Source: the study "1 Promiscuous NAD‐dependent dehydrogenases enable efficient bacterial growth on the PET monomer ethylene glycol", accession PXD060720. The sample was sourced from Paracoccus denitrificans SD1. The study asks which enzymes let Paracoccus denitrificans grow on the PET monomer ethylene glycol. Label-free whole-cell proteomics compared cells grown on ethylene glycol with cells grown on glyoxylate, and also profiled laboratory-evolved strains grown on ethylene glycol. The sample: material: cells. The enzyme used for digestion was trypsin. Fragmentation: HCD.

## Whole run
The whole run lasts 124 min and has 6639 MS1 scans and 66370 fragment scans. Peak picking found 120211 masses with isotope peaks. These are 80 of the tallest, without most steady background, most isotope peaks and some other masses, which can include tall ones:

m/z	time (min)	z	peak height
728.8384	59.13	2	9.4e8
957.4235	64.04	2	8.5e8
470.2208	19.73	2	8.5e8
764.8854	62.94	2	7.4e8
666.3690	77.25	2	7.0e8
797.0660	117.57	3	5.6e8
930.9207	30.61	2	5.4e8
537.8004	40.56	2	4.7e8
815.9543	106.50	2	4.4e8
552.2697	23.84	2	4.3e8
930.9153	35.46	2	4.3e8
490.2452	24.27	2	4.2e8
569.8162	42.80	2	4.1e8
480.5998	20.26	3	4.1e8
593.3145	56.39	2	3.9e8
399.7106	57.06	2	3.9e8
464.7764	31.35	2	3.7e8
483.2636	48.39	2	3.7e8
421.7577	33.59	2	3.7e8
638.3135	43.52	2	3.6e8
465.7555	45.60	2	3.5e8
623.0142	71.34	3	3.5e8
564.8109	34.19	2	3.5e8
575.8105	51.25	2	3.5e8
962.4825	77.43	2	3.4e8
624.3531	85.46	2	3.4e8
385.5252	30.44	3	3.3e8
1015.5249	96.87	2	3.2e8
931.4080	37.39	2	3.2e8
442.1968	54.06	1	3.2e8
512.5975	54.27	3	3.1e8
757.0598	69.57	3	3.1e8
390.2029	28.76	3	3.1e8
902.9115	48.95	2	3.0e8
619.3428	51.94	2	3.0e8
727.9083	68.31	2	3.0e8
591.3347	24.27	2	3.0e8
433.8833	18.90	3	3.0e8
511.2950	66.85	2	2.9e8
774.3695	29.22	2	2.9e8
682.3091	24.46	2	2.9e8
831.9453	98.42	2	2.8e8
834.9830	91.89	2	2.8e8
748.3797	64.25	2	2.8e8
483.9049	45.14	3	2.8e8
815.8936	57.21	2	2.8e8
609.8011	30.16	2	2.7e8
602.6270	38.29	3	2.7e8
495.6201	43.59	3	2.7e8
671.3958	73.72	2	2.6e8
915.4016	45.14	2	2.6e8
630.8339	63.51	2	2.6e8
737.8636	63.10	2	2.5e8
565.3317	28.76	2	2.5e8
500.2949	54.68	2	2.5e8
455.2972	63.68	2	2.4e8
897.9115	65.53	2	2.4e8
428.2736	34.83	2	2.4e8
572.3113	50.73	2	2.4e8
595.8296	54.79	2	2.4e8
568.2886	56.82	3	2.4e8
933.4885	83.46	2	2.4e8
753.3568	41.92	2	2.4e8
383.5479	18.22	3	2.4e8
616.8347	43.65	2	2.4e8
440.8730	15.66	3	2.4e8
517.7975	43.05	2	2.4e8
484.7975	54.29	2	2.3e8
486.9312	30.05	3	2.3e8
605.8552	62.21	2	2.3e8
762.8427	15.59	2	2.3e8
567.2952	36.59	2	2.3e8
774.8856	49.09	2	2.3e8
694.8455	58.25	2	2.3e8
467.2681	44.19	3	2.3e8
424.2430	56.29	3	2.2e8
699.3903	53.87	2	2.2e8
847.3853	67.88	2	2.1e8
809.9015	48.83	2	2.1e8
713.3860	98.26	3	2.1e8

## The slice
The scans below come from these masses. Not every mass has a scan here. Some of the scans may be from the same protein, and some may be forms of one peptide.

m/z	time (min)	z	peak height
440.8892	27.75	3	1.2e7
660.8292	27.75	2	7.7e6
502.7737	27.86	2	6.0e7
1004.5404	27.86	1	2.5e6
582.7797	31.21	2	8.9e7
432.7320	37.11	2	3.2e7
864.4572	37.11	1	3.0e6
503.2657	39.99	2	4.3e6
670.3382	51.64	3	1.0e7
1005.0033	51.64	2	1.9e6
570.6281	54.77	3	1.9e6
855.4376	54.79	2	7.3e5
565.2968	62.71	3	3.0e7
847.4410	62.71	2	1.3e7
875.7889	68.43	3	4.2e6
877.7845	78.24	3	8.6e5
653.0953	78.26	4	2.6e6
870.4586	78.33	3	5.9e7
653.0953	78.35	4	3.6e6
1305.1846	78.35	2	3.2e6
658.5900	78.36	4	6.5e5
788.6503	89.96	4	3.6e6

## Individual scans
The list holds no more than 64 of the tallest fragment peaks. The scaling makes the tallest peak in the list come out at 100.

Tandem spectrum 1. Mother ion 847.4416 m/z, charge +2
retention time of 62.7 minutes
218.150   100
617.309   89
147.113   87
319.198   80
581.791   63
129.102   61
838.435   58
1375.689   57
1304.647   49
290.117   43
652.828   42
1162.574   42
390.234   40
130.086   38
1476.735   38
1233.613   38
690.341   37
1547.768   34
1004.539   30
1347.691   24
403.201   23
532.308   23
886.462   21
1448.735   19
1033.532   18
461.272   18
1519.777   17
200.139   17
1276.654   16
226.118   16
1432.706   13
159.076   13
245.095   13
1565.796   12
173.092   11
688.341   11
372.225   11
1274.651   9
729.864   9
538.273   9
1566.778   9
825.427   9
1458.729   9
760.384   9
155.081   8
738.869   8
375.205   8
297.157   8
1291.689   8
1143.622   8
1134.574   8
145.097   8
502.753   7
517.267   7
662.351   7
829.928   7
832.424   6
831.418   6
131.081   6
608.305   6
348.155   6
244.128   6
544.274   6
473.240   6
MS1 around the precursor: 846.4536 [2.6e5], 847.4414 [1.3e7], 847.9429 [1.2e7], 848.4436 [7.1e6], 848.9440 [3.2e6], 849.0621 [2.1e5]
Interpreted peaks: y1 +K 147.11, y2 +A 218.15, y3 +T 319.20, y4 +A 390.23, y5 +A 461.27, y6 +A 532.31, y10 1004.54, y12 +MR 1291.69, b2 +SA 159.08, b3 +M 290.12, b4 +I 403.20, b6 +MR 690.34, b8 +PV 886.46, b9 +F 1033.53, b9(2+) 517.27, b10 +E 1162.57, b10(2+) 581.79, b11 +A 1233.61, b11(2+) 617.31, b12 +A 1304.65, b12(2+) 652.83, b13 +A 1375.69, b13(2+) 688.34, b14 +T 1476.74, b14(2+) 738.87, b15 +A 1547.77, y1-H2O 129.10, y1-NH3 130.09, y2-H2O 200.14, y4-H2O 372.23, y11-NH3 1143.62, y12-NH3 1274.65, b11-H2O(2+) 608.31, b14-H2O 1458.73, b14-H2O(2+) 729.86, a2 131.08, a4 375.21, a6 662.35, a10 1134.57, a12 1276.65, a13 1347.69, a14 1448.74, a15 1519.78, p-H2O(2+) 838.44, internal AT-CO 145.10, internal AT-H2O 155.08, internal AT 173.09, internal AAT-H2O 226.12, internal AAT 244.13, internal FEA 348.16, internal PVFE 473.24, internal PVFEA 544.27
Proposed peptides:
- SAMIMRPVFEAAATAK (confidence 0.99)

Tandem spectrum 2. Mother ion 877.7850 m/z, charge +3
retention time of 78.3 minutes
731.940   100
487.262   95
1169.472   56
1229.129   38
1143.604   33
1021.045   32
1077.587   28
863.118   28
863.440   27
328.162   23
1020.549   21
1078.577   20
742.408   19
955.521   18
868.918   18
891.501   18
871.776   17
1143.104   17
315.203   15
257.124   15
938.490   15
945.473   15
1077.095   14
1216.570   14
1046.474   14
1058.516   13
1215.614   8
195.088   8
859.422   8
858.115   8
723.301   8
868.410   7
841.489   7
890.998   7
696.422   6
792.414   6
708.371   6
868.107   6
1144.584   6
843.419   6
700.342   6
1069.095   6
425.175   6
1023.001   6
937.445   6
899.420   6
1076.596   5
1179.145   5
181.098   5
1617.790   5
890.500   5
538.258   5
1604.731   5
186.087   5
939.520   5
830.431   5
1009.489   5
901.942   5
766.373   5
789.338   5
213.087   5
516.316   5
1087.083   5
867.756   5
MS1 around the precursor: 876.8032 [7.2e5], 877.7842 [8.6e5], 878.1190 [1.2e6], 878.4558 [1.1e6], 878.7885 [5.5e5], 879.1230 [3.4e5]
Interpreted peaks: y4 516.32, y6 +PE 742.41, y8 +GR 955.52, y12(2+) 696.42, y13(2+) +A 731.94, y16(2+) +TTD 890.50, y19(2+) +LE(+21.98)E 1087.08, y21(3+) +AM 792.41, y22(3+) +N 830.43, b3 +AAN 257.12, b4 +A 328.16, b7 +MLE(+21.98) 723.30, b11 1169.47, b18(2+) 945.47, b20(2+) +PE 1058.52, b23(2+) +VIE 1229.13, y20-H2O(2+) 1143.60, p-H2O(3+) 871.78, internal AN 186.09, y16(2+) M+1 891.00
Proposed peptides:
- AANAMLEETTDAPILIGRPEVIER, carrying a sodium ion in place of a proton (+21.982 Da) at an undetermined site (confidence 0.40)

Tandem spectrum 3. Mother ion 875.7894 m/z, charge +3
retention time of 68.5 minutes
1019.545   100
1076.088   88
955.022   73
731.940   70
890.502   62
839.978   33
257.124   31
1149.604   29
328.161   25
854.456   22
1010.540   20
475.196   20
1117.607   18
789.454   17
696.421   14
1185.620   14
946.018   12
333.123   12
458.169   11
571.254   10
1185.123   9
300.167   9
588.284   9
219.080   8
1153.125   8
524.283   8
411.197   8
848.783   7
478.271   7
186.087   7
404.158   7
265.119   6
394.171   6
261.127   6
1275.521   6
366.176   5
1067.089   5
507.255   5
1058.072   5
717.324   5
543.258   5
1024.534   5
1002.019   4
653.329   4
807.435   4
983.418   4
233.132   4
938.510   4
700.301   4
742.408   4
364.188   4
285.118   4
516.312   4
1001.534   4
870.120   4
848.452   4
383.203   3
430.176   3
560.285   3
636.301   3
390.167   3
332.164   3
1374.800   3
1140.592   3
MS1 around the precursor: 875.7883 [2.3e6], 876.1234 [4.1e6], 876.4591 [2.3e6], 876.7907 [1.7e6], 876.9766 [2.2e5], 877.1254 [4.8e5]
Interpreted peaks: y4 516.31, y6 +PE 742.41, y8(2+) +GR 478.27, y12(2+) 696.42, y13(2+) +A 731.94, y14(2+) +D 789.45, y15(2+) +T 839.98, y16(2+) +T 890.50, y17(2+) +E 955.02, y18(2+) +E 1019.55, y19(2+) +L 1076.09, y20(2+) +M(+15.99) 1149.60, y21(2+) +A 1185.12, b3 +AAN 257.12, b4 +A 328.16, b5 +M(+15.99) 475.20, b6 +L 588.28, b7 +E 717.32, y8-NH3 938.51, y12-NH3 1374.80, y17-H2O(2+) 946.02, y18-H2O(2+) 1010.54, y19-H2O(2+) 1067.09, y20-CH4SO(2+) 1117.61, y20-H2O(2+) 1140.59, y21-CH4SO(2+) 1153.13, b5-CH4SO 411.20, b5-NH3 458.17, b6-CH4SO 524.28, b6-NH3 571.25, b7-CH4SO 653.33, b7-NH3 700.30, a4 300.17, a6 560.29, p-CH4SO(3+) 854.46, p-NH3(3+) 870.12, internal AN 186.09, internal AM(+15.99) 219.08, internal M(+15.99)L-CO 233.13, internal M(+15.99)L 261.13, internal AM(+15.99)L 332.16, internal NAM(+15.99) 333.12, internal RPE 383.20, internal M(+15.99)LE 390.17, internal ANAM(+15.99) 404.16, y21(2+) M+1 1185.62
Proposed peptides:
- AANAM(+15.99)LEETTDAPILIGRPEVIER (confidence 0.99)

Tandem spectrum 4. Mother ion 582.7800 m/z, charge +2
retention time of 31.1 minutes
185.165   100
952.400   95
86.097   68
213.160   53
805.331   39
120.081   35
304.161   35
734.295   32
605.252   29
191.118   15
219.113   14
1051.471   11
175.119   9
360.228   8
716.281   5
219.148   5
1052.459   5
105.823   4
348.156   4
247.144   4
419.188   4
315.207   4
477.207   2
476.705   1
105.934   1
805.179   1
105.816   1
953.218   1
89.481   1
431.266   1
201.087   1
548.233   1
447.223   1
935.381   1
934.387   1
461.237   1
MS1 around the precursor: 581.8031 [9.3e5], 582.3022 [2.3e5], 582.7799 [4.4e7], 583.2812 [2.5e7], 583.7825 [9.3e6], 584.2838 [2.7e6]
Interpreted peaks: y1 +R 175.12, y2 +E 304.16, y3 +D 419.19, y4 +E 548.23, y5 +G 605.25, y6 +E 734.30, y7 +A 805.33, y8 +F 952.40, y8(2+) 476.71, y9 +V 1051.47, b2 +IV 213.16, b3 +F 360.23, b4 +A 431.27, y6-H2O 716.28, y8-H2O 934.39, y8-NH3 935.38, a2 185.17, internal FA-CO 191.12, internal AE 201.09, internal FA 219.11, internal VF-CO 219.15, internal VF 247.14, internal FAE 348.16, internal VFAE 447.22, imm. L/I 86.10, imm. F 120.08
Proposed peptides:
- IVFAEGEDER (confidence 0.80)
- LVFAEGEDER (confidence 0.20)
The sequence fits with Ile and with Leu.

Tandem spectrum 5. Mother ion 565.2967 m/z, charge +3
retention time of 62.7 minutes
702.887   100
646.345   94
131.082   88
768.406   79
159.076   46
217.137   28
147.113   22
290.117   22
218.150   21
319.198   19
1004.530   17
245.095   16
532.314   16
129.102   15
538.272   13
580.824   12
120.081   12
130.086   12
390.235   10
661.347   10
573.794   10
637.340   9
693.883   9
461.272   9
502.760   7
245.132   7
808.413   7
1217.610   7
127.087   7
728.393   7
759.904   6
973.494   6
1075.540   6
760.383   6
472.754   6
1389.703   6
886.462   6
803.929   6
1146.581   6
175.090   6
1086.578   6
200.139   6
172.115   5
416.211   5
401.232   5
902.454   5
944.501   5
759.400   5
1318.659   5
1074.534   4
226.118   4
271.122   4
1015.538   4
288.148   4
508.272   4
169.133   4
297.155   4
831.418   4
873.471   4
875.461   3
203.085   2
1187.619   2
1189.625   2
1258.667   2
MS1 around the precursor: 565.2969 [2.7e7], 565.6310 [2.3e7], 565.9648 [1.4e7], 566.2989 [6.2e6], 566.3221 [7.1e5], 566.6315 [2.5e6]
Same neutral mass as scan 1, in a different charge state and at about the same time. The peaks in common include that scan's b3, b8, y1, y2, y3, y4, y5 and y6.
Interpreted peaks: y1 +K 147.11, y2 +A 218.15, y3 +T 319.20, y4 +A 390.24, y5 +A 461.27, y6 +A 532.31, y7 +E 661.35, y8 +F 808.41, y11(2+) +RPV 580.82, y12(2+) +M 646.35, y13(2+) +I 702.89, y14(2+) +M 768.41, y15(2+) +A 803.93, b2 +SA 159.08, b3 +M 290.12, b8 886.46, y1-H2O 129.10, y1-NH3 130.09, y2-H2O 200.14, y12-H2O(2+) 637.34, y13-H2O(2+) 693.88, y14-H2O(2+) 759.40, a2 131.08, internal AM-CO 175.09, internal AM 203.09, internal MI-CO 217.14, internal MI 245.13, internal MR 288.15, internal IMR 401.23, imm. F 120.08, y14-H2O(2+) M+1 759.90
Proposed peptides:
- SAMIMRPVFEAAATAK (confidence 0.99)

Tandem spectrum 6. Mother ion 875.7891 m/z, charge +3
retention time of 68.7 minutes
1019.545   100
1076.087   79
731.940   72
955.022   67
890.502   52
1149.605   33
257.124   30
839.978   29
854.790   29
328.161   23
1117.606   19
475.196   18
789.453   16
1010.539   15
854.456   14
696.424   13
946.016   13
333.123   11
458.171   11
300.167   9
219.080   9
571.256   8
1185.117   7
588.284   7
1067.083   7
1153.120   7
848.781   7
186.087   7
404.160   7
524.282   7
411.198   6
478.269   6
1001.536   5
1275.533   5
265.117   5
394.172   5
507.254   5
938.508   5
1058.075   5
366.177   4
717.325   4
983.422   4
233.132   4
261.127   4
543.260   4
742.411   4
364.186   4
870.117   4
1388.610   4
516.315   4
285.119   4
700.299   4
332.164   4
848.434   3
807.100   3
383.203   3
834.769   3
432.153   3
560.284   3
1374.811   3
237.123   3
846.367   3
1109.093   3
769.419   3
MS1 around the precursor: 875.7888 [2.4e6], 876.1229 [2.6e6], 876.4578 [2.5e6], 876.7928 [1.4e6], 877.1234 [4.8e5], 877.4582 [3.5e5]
Same precursor as scan 3 and at about the same time. Shared peaks include scan 3's y14(2+), y15(2+), y16(2+), y17(2+), y18(2+), y19(2+), y20(2+) and y21(2+).
Interpreted peaks: y4 516.32, y6 +PE 742.41, y8(2+) +GR 478.27, y12(2+) 696.42, y13(2+) +A 731.94, y14(2+) +D 789.45, y15(2+) +T 839.98, y16(2+) +T 890.50, y17(2+) +E 955.02, y18(2+) +E 1019.55, y19(2+) +L 1076.09, y20(2+) +M(+15.99) 1149.61, y21(2+) +A 1185.12, b3 +AAN 257.12, b4 +A 328.16, b5 +M(+15.99) 475.20, b6 +L 588.28, b7 +E 717.33, b8 +E 846.37, y8-NH3 938.51, y12-NH3 1374.81, y17-H2O(2+) 946.02, y18-H2O(2+) 1010.54, y19-H2O(2+) 1067.08, y20-CH4SO(2+) 1117.61, y21-CH4SO(2+) 1153.12, b5-CH4SO 411.20, b5-NH3 458.17, b6-CH4SO 524.28, b6-NH3 571.26, b7-NH3 700.30, a4 300.17, a6 560.28, p-CH4SO(3+) 854.46, p-NH3(3+) 870.12, internal AN 186.09, internal AM(+15.99) 219.08, internal M(+15.99)L-CO 233.13, internal M(+15.99)L 261.13, internal AM(+15.99)L 332.16, internal NAM(+15.99) 333.12, internal RPE 383.20, internal ANAM(+15.99) 404.16, p-CH4SO(3+) M+1 854.79
Proposed peptides:
- AANAM(+15.99)LEETTDAPILIGRPEVIER (confidence 0.99)

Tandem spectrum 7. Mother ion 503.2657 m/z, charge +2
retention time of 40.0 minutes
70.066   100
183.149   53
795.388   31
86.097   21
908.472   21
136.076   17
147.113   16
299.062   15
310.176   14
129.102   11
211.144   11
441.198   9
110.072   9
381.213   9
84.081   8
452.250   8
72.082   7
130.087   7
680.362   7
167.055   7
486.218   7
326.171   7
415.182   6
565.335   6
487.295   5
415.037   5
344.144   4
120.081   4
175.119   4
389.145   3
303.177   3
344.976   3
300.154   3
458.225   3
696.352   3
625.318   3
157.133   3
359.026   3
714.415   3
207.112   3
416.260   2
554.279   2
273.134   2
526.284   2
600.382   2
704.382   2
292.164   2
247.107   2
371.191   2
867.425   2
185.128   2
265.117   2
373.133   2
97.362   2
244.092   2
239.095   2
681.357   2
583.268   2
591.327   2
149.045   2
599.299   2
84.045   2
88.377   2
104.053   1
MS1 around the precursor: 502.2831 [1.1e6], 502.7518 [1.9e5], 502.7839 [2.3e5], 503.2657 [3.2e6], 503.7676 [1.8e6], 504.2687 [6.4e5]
Interpreted peaks: y1 +K 147.11, y2 +Y 310.18, y3 +A 381.21, y4 +A 452.25, y5 +I 565.34, y6 +D 680.36, y7 +D 795.39, y8 +L 908.47, b2 +PL 211.14, b3 +D 326.17, b4 +D 441.20, b5 +I 554.28, b6 +A 625.32, b7 +A 696.35, y1-H2O 129.10, y1-NH3 130.09, y2-H2O 292.16, a2 183.15, a5 526.28, internal IA-CO 157.13, internal IA 185.13, internal DIA 300.15, internal LDD 344.14, internal DIAA 371.19, internal DDIA 415.18, imm. P 70.07, imm. K-NH3 84.08, imm. L/I 86.10, imm. Y 136.08
Proposed peptides:
- PLDDIAAYK (confidence 0.99)

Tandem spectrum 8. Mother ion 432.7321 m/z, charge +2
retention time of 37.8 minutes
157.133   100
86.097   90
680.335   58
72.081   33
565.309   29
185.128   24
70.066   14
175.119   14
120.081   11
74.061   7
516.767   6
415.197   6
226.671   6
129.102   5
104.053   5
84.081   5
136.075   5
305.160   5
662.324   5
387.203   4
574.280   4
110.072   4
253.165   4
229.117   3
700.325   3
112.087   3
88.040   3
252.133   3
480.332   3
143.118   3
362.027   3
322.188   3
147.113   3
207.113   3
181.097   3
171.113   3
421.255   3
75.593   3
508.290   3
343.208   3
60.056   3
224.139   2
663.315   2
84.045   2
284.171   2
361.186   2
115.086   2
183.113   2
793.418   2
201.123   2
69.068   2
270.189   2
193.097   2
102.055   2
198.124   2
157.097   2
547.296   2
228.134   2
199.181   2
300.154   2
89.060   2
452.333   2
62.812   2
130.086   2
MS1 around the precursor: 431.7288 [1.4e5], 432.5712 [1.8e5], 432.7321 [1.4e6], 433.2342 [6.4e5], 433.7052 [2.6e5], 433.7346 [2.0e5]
Interpreted peaks: y1 +R 175.12, y2 +F 322.19, y3 +V 421.26, y4 +S 508.29, y5 +G 565.31, y6 +D 680.34, y7 +L 793.42, b2 +AL 185.13, b3 +D 300.15, y2-NH3 305.16, y5-H2O 547.30, y6-H2O 662.32, y6-NH3 663.32, a2 157.13, internal LD-CO 201.12, internal LD 229.12, imm. V 72.08, imm. L/I 86.10, imm. D 88.04, imm. R-NH3 112.09, imm. F 120.08
Proposed peptides:
- ALDGSVFR (confidence 0.99)

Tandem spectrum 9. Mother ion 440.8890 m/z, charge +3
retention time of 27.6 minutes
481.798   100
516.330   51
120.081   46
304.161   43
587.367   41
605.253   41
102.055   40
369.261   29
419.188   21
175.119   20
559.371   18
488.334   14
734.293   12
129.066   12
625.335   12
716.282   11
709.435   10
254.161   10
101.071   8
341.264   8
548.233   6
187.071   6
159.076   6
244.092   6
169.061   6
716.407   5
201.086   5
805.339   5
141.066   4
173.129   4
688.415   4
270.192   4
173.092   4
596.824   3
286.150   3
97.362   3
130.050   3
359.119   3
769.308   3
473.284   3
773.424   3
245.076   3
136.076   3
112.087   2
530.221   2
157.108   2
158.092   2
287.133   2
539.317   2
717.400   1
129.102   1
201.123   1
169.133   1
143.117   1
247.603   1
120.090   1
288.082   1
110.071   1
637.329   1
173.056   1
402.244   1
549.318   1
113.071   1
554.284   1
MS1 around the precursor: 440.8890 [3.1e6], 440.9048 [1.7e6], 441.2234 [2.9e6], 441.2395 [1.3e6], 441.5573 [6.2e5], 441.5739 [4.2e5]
Interpreted peaks: y1 +R 175.12, y2 +E 304.16, y3 +D 419.19, y4 +E 548.23, y5 +G 605.25, y6 +E 734.29, y7 +A 805.34, b2 +RI 270.19, b3 +V 369.26, b4 +F 516.33, b5 +A 587.37, b6 +E 716.41, b7 +G 773.42, y1-H2O 157.11, y1-NH3 158.09, y2-H2O 286.15, y2-NH3 287.13, y4-H2O 530.22, y6-H2O 716.28, a3 341.26, a4 488.33, a5 559.37, a6 688.42, internal EG-CO 159.08, internal EG-H2O 169.06, internal AE-CO 173.09, internal EG 187.07, internal AE 201.09, internal ED 245.08, imm. E 102.06, imm. R-NH3 112.09, imm. F 120.08
Proposed peptides:
- RIVFAEGEDER (confidence 0.80)
- RLVFAEGEDER (confidence 0.20)
The sequence fits with Ile and with Leu.

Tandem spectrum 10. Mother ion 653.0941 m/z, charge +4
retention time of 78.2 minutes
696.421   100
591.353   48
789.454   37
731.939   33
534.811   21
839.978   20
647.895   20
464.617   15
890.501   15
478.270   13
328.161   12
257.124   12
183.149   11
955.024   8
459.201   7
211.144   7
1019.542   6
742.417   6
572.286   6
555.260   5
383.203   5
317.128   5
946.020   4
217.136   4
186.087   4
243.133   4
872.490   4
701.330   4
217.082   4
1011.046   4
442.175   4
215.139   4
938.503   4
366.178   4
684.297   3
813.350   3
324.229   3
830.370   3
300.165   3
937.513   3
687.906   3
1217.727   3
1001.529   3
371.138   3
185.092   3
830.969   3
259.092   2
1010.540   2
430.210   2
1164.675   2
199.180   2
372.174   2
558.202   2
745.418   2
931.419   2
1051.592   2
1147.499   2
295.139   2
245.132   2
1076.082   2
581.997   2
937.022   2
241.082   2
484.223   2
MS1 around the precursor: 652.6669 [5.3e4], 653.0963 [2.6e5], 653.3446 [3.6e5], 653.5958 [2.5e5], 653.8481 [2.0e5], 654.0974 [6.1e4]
Relative to scan 6, this peptide measures about 16.00 Da lighter. Shared peaks include that scan's y12(2+), y13(2+), y14(2+), y15(2+), y16(2+), y17(2+), y18(2+) and y19(2+). Shifted by that mass: that scan's b5 to 459.20, b6 to 572.29, b7 to 701.33, b8 to 830.37.
Interpreted peaks: y8(2+) 478.27, y9(2+) +I 534.81, y10(2+) +L 591.35, y11(2+) +I 647.90, y12(2+) +P 696.42, y12(3+) 464.62, y13(2+) +A 731.94, y14(2+) +D 789.45, y15(2+) +T 839.98, y16(2+) +T 890.50, y17(2+) +E 955.02, y18(2+) +E 1019.54, y19(2+) +L 1076.08, b3 +AAN 257.12, b4 +A 328.16, b5 +M 459.20, b6 +L 572.29, b7 +E 701.33, b8 +E 830.37, b9 +T 931.42, b11 +TD 1147.50, y8-H2O 937.51, y8-NH3 938.50, y9-NH3 1051.59, y10-NH3 1164.68, y12-NH3(2+) 687.91, y15-H2O(2+) 830.97, y17-H2O(2+) 946.02, y18-H2O(2+) 1010.54, b5-NH3 442.18, b6-NH3 555.26, b7-NH3 684.30, b8-NH3 813.35, a4 300.17, internal PI-CO 183.15, internal AN 186.09, internal PI 211.14, internal LE-CO 215.14, internal TD 217.08, internal ML-CO 217.14, internal EE-H2O 241.08, internal LE 243.13, internal ML 245.13, internal EE 259.09, internal NAM 317.13, internal PIL 324.23, internal LEE 372.17, internal RPE 383.20, internal NAML 430.21, y18-H2O(2+) M+1 1011.05
Proposed peptides:
- AANAMLEETTDAPILIGRPEVIER (confidence 0.99)

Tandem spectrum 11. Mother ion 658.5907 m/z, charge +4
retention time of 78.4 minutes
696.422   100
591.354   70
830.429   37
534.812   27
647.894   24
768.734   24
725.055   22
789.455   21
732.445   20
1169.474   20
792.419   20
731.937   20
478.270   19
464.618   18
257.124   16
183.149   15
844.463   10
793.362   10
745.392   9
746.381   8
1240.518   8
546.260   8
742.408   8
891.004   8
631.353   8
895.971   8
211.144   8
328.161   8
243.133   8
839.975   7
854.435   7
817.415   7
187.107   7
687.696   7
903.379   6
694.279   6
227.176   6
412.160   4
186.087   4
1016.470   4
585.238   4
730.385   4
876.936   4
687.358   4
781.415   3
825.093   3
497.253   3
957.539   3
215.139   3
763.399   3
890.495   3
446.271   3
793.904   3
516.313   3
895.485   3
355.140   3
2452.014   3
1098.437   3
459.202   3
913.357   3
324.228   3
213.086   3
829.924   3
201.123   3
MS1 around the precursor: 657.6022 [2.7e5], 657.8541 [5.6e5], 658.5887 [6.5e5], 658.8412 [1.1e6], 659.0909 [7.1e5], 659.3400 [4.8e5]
Compared with scan 10, this peptide measures about 21.99 Da heavier. The peaks in common include that scan's y10(2+), y11(2+), y12(2+), y12(3+), y13(2+), y14(2+), y15(2+) and y16(2+). Moved by the same mass: scan 10's b11 to 1169.47.
Interpreted peaks: y4 516.31, y6 +PE 742.41, y8(2+) +GR 478.27, y9(2+) +I 534.81, y10(2+) +L 591.35, y11(2+) +I 647.89, y12(2+) +P 696.42, y12(3+) 464.62, y13(2+) +A 731.94, y14(2+) +D 789.46, y15(2+) +T 839.98, y16(2+) +T 890.50, y18(3+) +E(+21.98)E 687.36, y19(3+) +L 725.06, y20(3+) +M 768.73, y21(3+) +A 792.42, y22(3+) +N 830.43, b3 +AAN 257.12, b4 +A 328.16, b5 +M 459.20, b11 1169.47, b12 +A 1240.52, internal PI-CO 183.15, internal AN 186.09, internal PI 211.14, internal IE-CO 215.14, internal IL 227.18, internal IE 243.13, internal PIL 324.23, y18(3+) M+1 687.70, y13(2+) M+1 732.45
Proposed peptides:
- AANAMLEETTDAPILIGRPEVIER plus a sodium ion in place of a proton (+21.982 Da), site not determined (confidence 0.90)

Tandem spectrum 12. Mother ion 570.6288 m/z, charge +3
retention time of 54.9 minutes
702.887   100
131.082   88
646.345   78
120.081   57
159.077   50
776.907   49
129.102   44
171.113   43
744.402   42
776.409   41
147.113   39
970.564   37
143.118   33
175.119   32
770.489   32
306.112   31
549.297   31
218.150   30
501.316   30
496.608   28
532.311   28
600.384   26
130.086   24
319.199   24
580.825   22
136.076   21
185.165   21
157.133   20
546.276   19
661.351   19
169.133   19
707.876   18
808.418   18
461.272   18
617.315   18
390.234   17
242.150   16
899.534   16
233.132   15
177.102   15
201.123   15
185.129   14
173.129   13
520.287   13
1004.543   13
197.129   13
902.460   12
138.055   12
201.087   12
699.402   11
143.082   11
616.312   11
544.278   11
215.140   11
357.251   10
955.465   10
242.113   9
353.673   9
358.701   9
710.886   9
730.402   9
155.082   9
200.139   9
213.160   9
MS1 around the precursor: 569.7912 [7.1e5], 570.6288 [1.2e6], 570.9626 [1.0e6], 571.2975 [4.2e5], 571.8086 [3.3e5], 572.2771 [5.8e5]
Against scan 1, the neutral mass is about 16.00 Da heavier. The peaks in common include scan 1's b2, y1, y2, y3, y4, y5, y6 and y10. Moved by the same mass: that scan's b3 to 306.11, b8 to 902.46.
Interpreted peaks: y1 +K 147.11, y2 +A 218.15, y3 +T 319.20, y4 +A 390.23, y5 +A 461.27, y6 +A 532.31, y7 +E 661.35, y8 +F 808.42, y10 +PV 1004.54, y11(2+) +R 580.83, y12(2+) +M 646.35, y13(2+) +I 702.89, y14(2+) +M(+15.99) 776.41, b2 +SA 159.08, b3 +M(+15.99) 306.11, b6(2+) +IMR 353.67, b8 +PV 902.46, y1-H2O 129.10, y1-NH3 130.09, y2-H2O 200.14, y2-NH3 201.12, y14-CH4SO(2+) 744.40, b3-CH4SO 242.11, a2 131.08, p-CH4SO(3+) 549.30, internal AA 143.08, internal PV-CO 169.13, internal PV 197.13, internal EA 201.09, internal PVFEA 544.28, imm. F 120.08, y14(2+) M+1 776.91
Proposed peptides:
- SAM(+15.99)IMRPVFEAAATAK (confidence 0.99)

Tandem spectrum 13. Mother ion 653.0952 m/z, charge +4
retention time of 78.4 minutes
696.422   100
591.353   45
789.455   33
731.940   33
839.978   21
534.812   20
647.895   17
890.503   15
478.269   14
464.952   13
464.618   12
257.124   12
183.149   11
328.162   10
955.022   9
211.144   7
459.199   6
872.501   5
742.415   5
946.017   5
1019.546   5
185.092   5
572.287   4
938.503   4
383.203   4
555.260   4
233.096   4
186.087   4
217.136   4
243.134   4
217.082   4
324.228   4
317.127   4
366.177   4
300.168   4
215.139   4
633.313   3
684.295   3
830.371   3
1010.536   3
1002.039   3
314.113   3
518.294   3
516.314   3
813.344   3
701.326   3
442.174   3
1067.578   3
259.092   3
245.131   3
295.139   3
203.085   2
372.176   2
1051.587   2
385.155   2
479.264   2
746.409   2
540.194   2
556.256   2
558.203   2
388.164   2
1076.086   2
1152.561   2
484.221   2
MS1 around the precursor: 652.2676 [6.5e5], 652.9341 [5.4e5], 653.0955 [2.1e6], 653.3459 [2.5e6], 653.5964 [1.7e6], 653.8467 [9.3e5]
The same precursor as scan 10 and at about the same time. Shared peaks include scan 10's y12(3+), y13(2+), y14(2+), y15(2+), y16(2+), y17(2+), y18(2+) and y19(2+).
Interpreted peaks: y4 516.31, y6 +PE 742.42, y8(2+) +GR 478.27, y9(2+) +I 534.81, y10(2+) +L 591.35, y11(2+) +I 647.90, y12(2+) +P 696.42, y12(3+) 464.62, y13(2+) +A 731.94, y14(2+) +D 789.46, y15(2+) +T 839.98, y16(2+) +T 890.50, y17(2+) +E 955.02, y18(2+) +E 1019.55, y19(2+) +L 1076.09, b3 +AAN 257.12, b4 +A 328.16, b5 +M 459.20, b6 +L 572.29, b7 +E 701.33, b8 +E 830.37, y8-NH3 938.50, y9-NH3 1051.59, y17-H2O(2+) 946.02, y18-H2O(2+) 1010.54, y19-NH3(2+) 1067.58, b5-NH3 442.17, b6-NH3 555.26, b7-NH3 684.30, b8-NH3 813.34, a4 300.17, internal PI-CO 183.15, internal AN 186.09, internal AM 203.09, internal PI 211.14, internal LE-CO 215.14, internal TD 217.08, internal ML-CO 217.14, internal LE 243.13, internal ML 245.13, internal EE 259.09, internal NAM 317.13, internal PIL 324.23, internal LEE 372.18, internal RPE 383.20, internal ANAM 388.16, y12(3+) M+1 464.95
Proposed peptides:
- AANAMLEETTDAPILIGRPEVIER (confidence 0.99)

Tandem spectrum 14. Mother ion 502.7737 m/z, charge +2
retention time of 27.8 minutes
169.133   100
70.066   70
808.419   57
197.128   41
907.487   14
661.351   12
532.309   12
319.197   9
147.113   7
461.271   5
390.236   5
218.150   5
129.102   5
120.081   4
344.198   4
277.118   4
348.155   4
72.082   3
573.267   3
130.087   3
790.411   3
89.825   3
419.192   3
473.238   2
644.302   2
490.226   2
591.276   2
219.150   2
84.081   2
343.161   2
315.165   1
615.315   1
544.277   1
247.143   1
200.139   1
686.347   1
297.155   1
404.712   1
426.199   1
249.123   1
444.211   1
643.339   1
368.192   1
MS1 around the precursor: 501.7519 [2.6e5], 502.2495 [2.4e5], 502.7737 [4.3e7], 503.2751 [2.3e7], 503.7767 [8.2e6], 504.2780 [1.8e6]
Compared with scan 5, this peptide measures about 689.34 Da lighter. Shared peaks include that scan's y1, y2, y3, y4, y5, y6, y7 and y8. Moved by the same mass: that scan's b8 to 197.13 (b2 here).
Interpreted peaks: y1 +K 147.11, y2 +A 218.15, y3 +T 319.20, y4 +A 390.24, y5 +A 461.27, y6 +A 532.31, y7 +E 661.35, y8 +F 808.42, y8(2+) 404.71, y9 +V 907.49, b2 +PV 197.13, b3 +F 344.20, b4 +E 473.24, b5 +A 544.28, b6 +A 615.32, b7 +A 686.35, y1-H2O 129.10, y1-NH3 130.09, y2-H2O 200.14, y7-H2O 643.34, y8-H2O 790.41, a2 169.13, internal VF-CO 219.15, internal VF 247.14, internal FE-CO 249.12, internal FE 277.12, internal AAAT 315.17, internal EAAA 343.16, internal FEA 348.16, internal FEAA 419.19, imm. P 70.07, imm. V 72.08, imm. K-NH3 84.08, imm. F 120.08
Proposed peptides:
- PVFEAAATAK (confidence 0.99)

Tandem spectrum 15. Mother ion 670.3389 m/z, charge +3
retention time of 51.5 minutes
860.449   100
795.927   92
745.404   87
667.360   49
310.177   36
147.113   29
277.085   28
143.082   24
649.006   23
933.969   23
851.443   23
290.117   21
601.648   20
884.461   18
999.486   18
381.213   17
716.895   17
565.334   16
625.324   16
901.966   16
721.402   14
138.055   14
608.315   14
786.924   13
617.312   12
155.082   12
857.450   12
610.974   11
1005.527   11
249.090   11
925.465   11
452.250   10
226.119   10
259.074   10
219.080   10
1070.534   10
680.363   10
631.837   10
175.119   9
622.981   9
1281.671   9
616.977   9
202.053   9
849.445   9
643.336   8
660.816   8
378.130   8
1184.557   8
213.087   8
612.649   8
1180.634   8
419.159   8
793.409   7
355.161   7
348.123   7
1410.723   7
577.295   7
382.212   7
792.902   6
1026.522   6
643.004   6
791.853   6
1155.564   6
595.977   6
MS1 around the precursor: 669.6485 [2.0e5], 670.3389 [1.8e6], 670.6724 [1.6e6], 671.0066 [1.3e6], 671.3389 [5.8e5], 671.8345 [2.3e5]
Compared with scan 7, this peptide measures about 1003.48 Da heavier. The peaks in common include scan 7's y1, y2, y3, y4, y5 and y6.
Interpreted peaks: y1 +K 147.11, y2 +Y 310.18, y3 +A 381.21, y4 +A 452.25, y5 +I 565.33, y6 +D 680.36, y9 +PLD 1005.53, y11(2+) +TR 631.84, y12(2+) +A 667.36, y13(2+) +V 716.90, y14(2+) +G 745.40, y15(2+) +T 795.93, y16(2+) +E 860.45, y17(2+) +M(+15.99) 933.97, y17(3+) 622.98, b2 +AA 143.08, b3 +M(+15.99) 290.12, b4 +E 419.16, y15-H2O(2+) 786.92, y16-H2O(2+) 851.44, y17-CH4SO(2+) 901.97, b3-CH4SO 226.12, b4-CH4SO 355.16, p-CH4SO(3+) 649.01, internal AM(+15.99) 219.08, internal M(+15.99)E-CO 249.09, internal M(+15.99)E-H2O 259.07, internal M(+15.99)E 277.09, internal AM(+15.99)E 348.12, internal M(+15.99)ET 378.13
Proposed peptides:
- AAM(+15.99)ETGVATRPLDDIAAYK (confidence 0.99)

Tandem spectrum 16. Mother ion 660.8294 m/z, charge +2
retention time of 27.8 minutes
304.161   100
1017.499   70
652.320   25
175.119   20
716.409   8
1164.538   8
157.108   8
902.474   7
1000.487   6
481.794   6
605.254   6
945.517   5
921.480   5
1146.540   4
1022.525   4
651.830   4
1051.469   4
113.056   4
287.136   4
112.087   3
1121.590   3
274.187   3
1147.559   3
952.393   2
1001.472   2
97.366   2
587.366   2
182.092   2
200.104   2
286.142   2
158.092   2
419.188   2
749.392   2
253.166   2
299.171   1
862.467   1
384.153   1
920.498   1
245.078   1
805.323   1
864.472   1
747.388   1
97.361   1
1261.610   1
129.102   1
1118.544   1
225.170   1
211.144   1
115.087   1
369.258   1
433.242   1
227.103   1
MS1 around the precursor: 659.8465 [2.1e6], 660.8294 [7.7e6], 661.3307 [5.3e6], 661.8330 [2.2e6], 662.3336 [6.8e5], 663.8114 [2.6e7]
Interpreted peaks: y1 +R 175.12, y2 +E 304.16, y3 +D 419.19, y5 +GE 605.25, y8 +FAE 952.39, y9 +V 1051.47, b3 +RIV 369.26, b5 +FA 587.37, b6 +E 716.41, b8 +GE 902.47, b9 +D 1017.50, b10 +E 1146.54, y1-H2O 157.11, y1-NH3 158.09, y2-NH3 287.14, b2-NH3 253.17, a10 1118.54, p-H2O(2+) 651.83, p-NH3(2+) 652.32, internal ED 245.08, imm. R-NH3 112.09
Proposed peptides:
- RIVFAEGEDER (confidence 0.80)
- RLVFAEGEDER (confidence 0.20)
The sequence fits with Ile and with Leu.

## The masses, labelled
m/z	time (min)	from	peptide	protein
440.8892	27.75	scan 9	RIVFAEGEDER (I or L uncertain)	Malate dehydrogenase (Oxaloacetate-decarboxylating) (NADP(+))., Phosphate acetyltransferase (A1B472)
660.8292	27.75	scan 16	RIVFAEGEDER (I or L uncertain)	Malate dehydrogenase (Oxaloacetate-decarboxylating) (NADP(+))., Phosphate acetyltransferase (A1B472)
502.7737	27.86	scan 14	PVFEAAATAK	Malate dehydrogenase (Oxaloacetate-decarboxylating) (NADP(+))., Phosphate acetyltransferase (A1B472)
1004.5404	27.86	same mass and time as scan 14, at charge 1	PVFEAAATAK	Malate dehydrogenase (Oxaloacetate-decarboxylating) (NADP(+))., Phosphate acetyltransferase (A1B472)
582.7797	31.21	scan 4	IVFAEGEDER (I or L uncertain)	Malate dehydrogenase (Oxaloacetate-decarboxylating) (NADP(+))., Phosphate acetyltransferase (A1B472)
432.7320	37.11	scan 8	ALDGSVFR	Malate dehydrogenase (Oxaloacetate-decarboxylating) (NADP(+))., Phosphate acetyltransferase (A1B472)
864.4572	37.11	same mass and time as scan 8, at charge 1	ALDGSVFR	Malate dehydrogenase (Oxaloacetate-decarboxylating) (NADP(+))., Phosphate acetyltransferase (A1B472)
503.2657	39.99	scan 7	PLDDIAAYK	Malate dehydrogenase (Oxaloacetate-decarboxylating) (NADP(+))., Phosphate acetyltransferase (A1B472)
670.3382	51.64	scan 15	AAM(+15.99)ETGVATRPLDDIAAYK	Malate dehydrogenase (Oxaloacetate-decarboxylating) (NADP(+))., Phosphate acetyltransferase (A1B472)
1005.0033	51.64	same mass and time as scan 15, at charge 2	AAM(+15.99)ETGVATRPLDDIAAYK	Malate dehydrogenase (Oxaloacetate-decarboxylating) (NADP(+))., Phosphate acetyltransferase (A1B472)
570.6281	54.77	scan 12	SAM(+15.99)IMRPVFEAAATAK	Malate dehydrogenase (Oxaloacetate-decarboxylating) (NADP(+))., Phosphate acetyltransferase (A1B472)
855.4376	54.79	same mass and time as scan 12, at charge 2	SAM(+15.99)IMRPVFEAAATAK	Malate dehydrogenase (Oxaloacetate-decarboxylating) (NADP(+))., Phosphate acetyltransferase (A1B472)
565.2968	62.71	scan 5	SAMIMRPVFEAAATAK	Malate dehydrogenase (Oxaloacetate-decarboxylating) (NADP(+))., Phosphate acetyltransferase (A1B472)
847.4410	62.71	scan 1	SAMIMRPVFEAAATAK	Malate dehydrogenase (Oxaloacetate-decarboxylating) (NADP(+))., Phosphate acetyltransferase (A1B472)
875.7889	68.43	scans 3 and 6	AANAM(+15.99)LEETTDAPILIGRPEVIER	Malate dehydrogenase (Oxaloacetate-decarboxylating) (NADP(+))., Phosphate acetyltransferase (A1B472)
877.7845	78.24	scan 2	AANAMLEETTDAPILIGRPEVIER and a sodium ion in place of a proton (+21.982 Da), position not fixed by the fragments (only a guess)	Malate dehydrogenase (Oxaloacetate-decarboxylating) (NADP(+))., Phosphate acetyltransferase (A1B472), if the peptide is right
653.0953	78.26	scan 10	AANAMLEETTDAPILIGRPEVIER	Malate dehydrogenase (Oxaloacetate-decarboxylating) (NADP(+))., Phosphate acetyltransferase (A1B472)
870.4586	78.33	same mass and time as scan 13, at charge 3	AANAMLEETTDAPILIGRPEVIER	Malate dehydrogenase (Oxaloacetate-decarboxylating) (NADP(+))., Phosphate acetyltransferase (A1B472)
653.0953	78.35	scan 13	AANAMLEETTDAPILIGRPEVIER	Malate dehydrogenase (Oxaloacetate-decarboxylating) (NADP(+))., Phosphate acetyltransferase (A1B472)
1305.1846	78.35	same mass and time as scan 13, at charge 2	AANAMLEETTDAPILIGRPEVIER	Malate dehydrogenase (Oxaloacetate-decarboxylating) (NADP(+))., Phosphate acetyltransferase (A1B472)
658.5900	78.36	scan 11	AANAMLEETTDAPILIGRPEVIER plus a sodium ion in place of a proton (+21.982 Da), site not determined	Malate dehydrogenase (Oxaloacetate-decarboxylating) (NADP(+))., Phosphate acetyltransferase (A1B472)
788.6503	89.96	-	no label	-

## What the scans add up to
- Scans 1, 3, 4, 5, 6, 7, 8, 9, 10, 11, 12, 13, 14, 15 and 16: 8 peptides of Malate dehydrogenase (Oxaloacetate-decarboxylating) (NADP(+))., Phosphate acetyltransferase (Pden_2224, A1B472). These scans cover residues 402-420, 422-445, 447-457 and 461-484 of its 759 residues. Scan 2 may belong here too.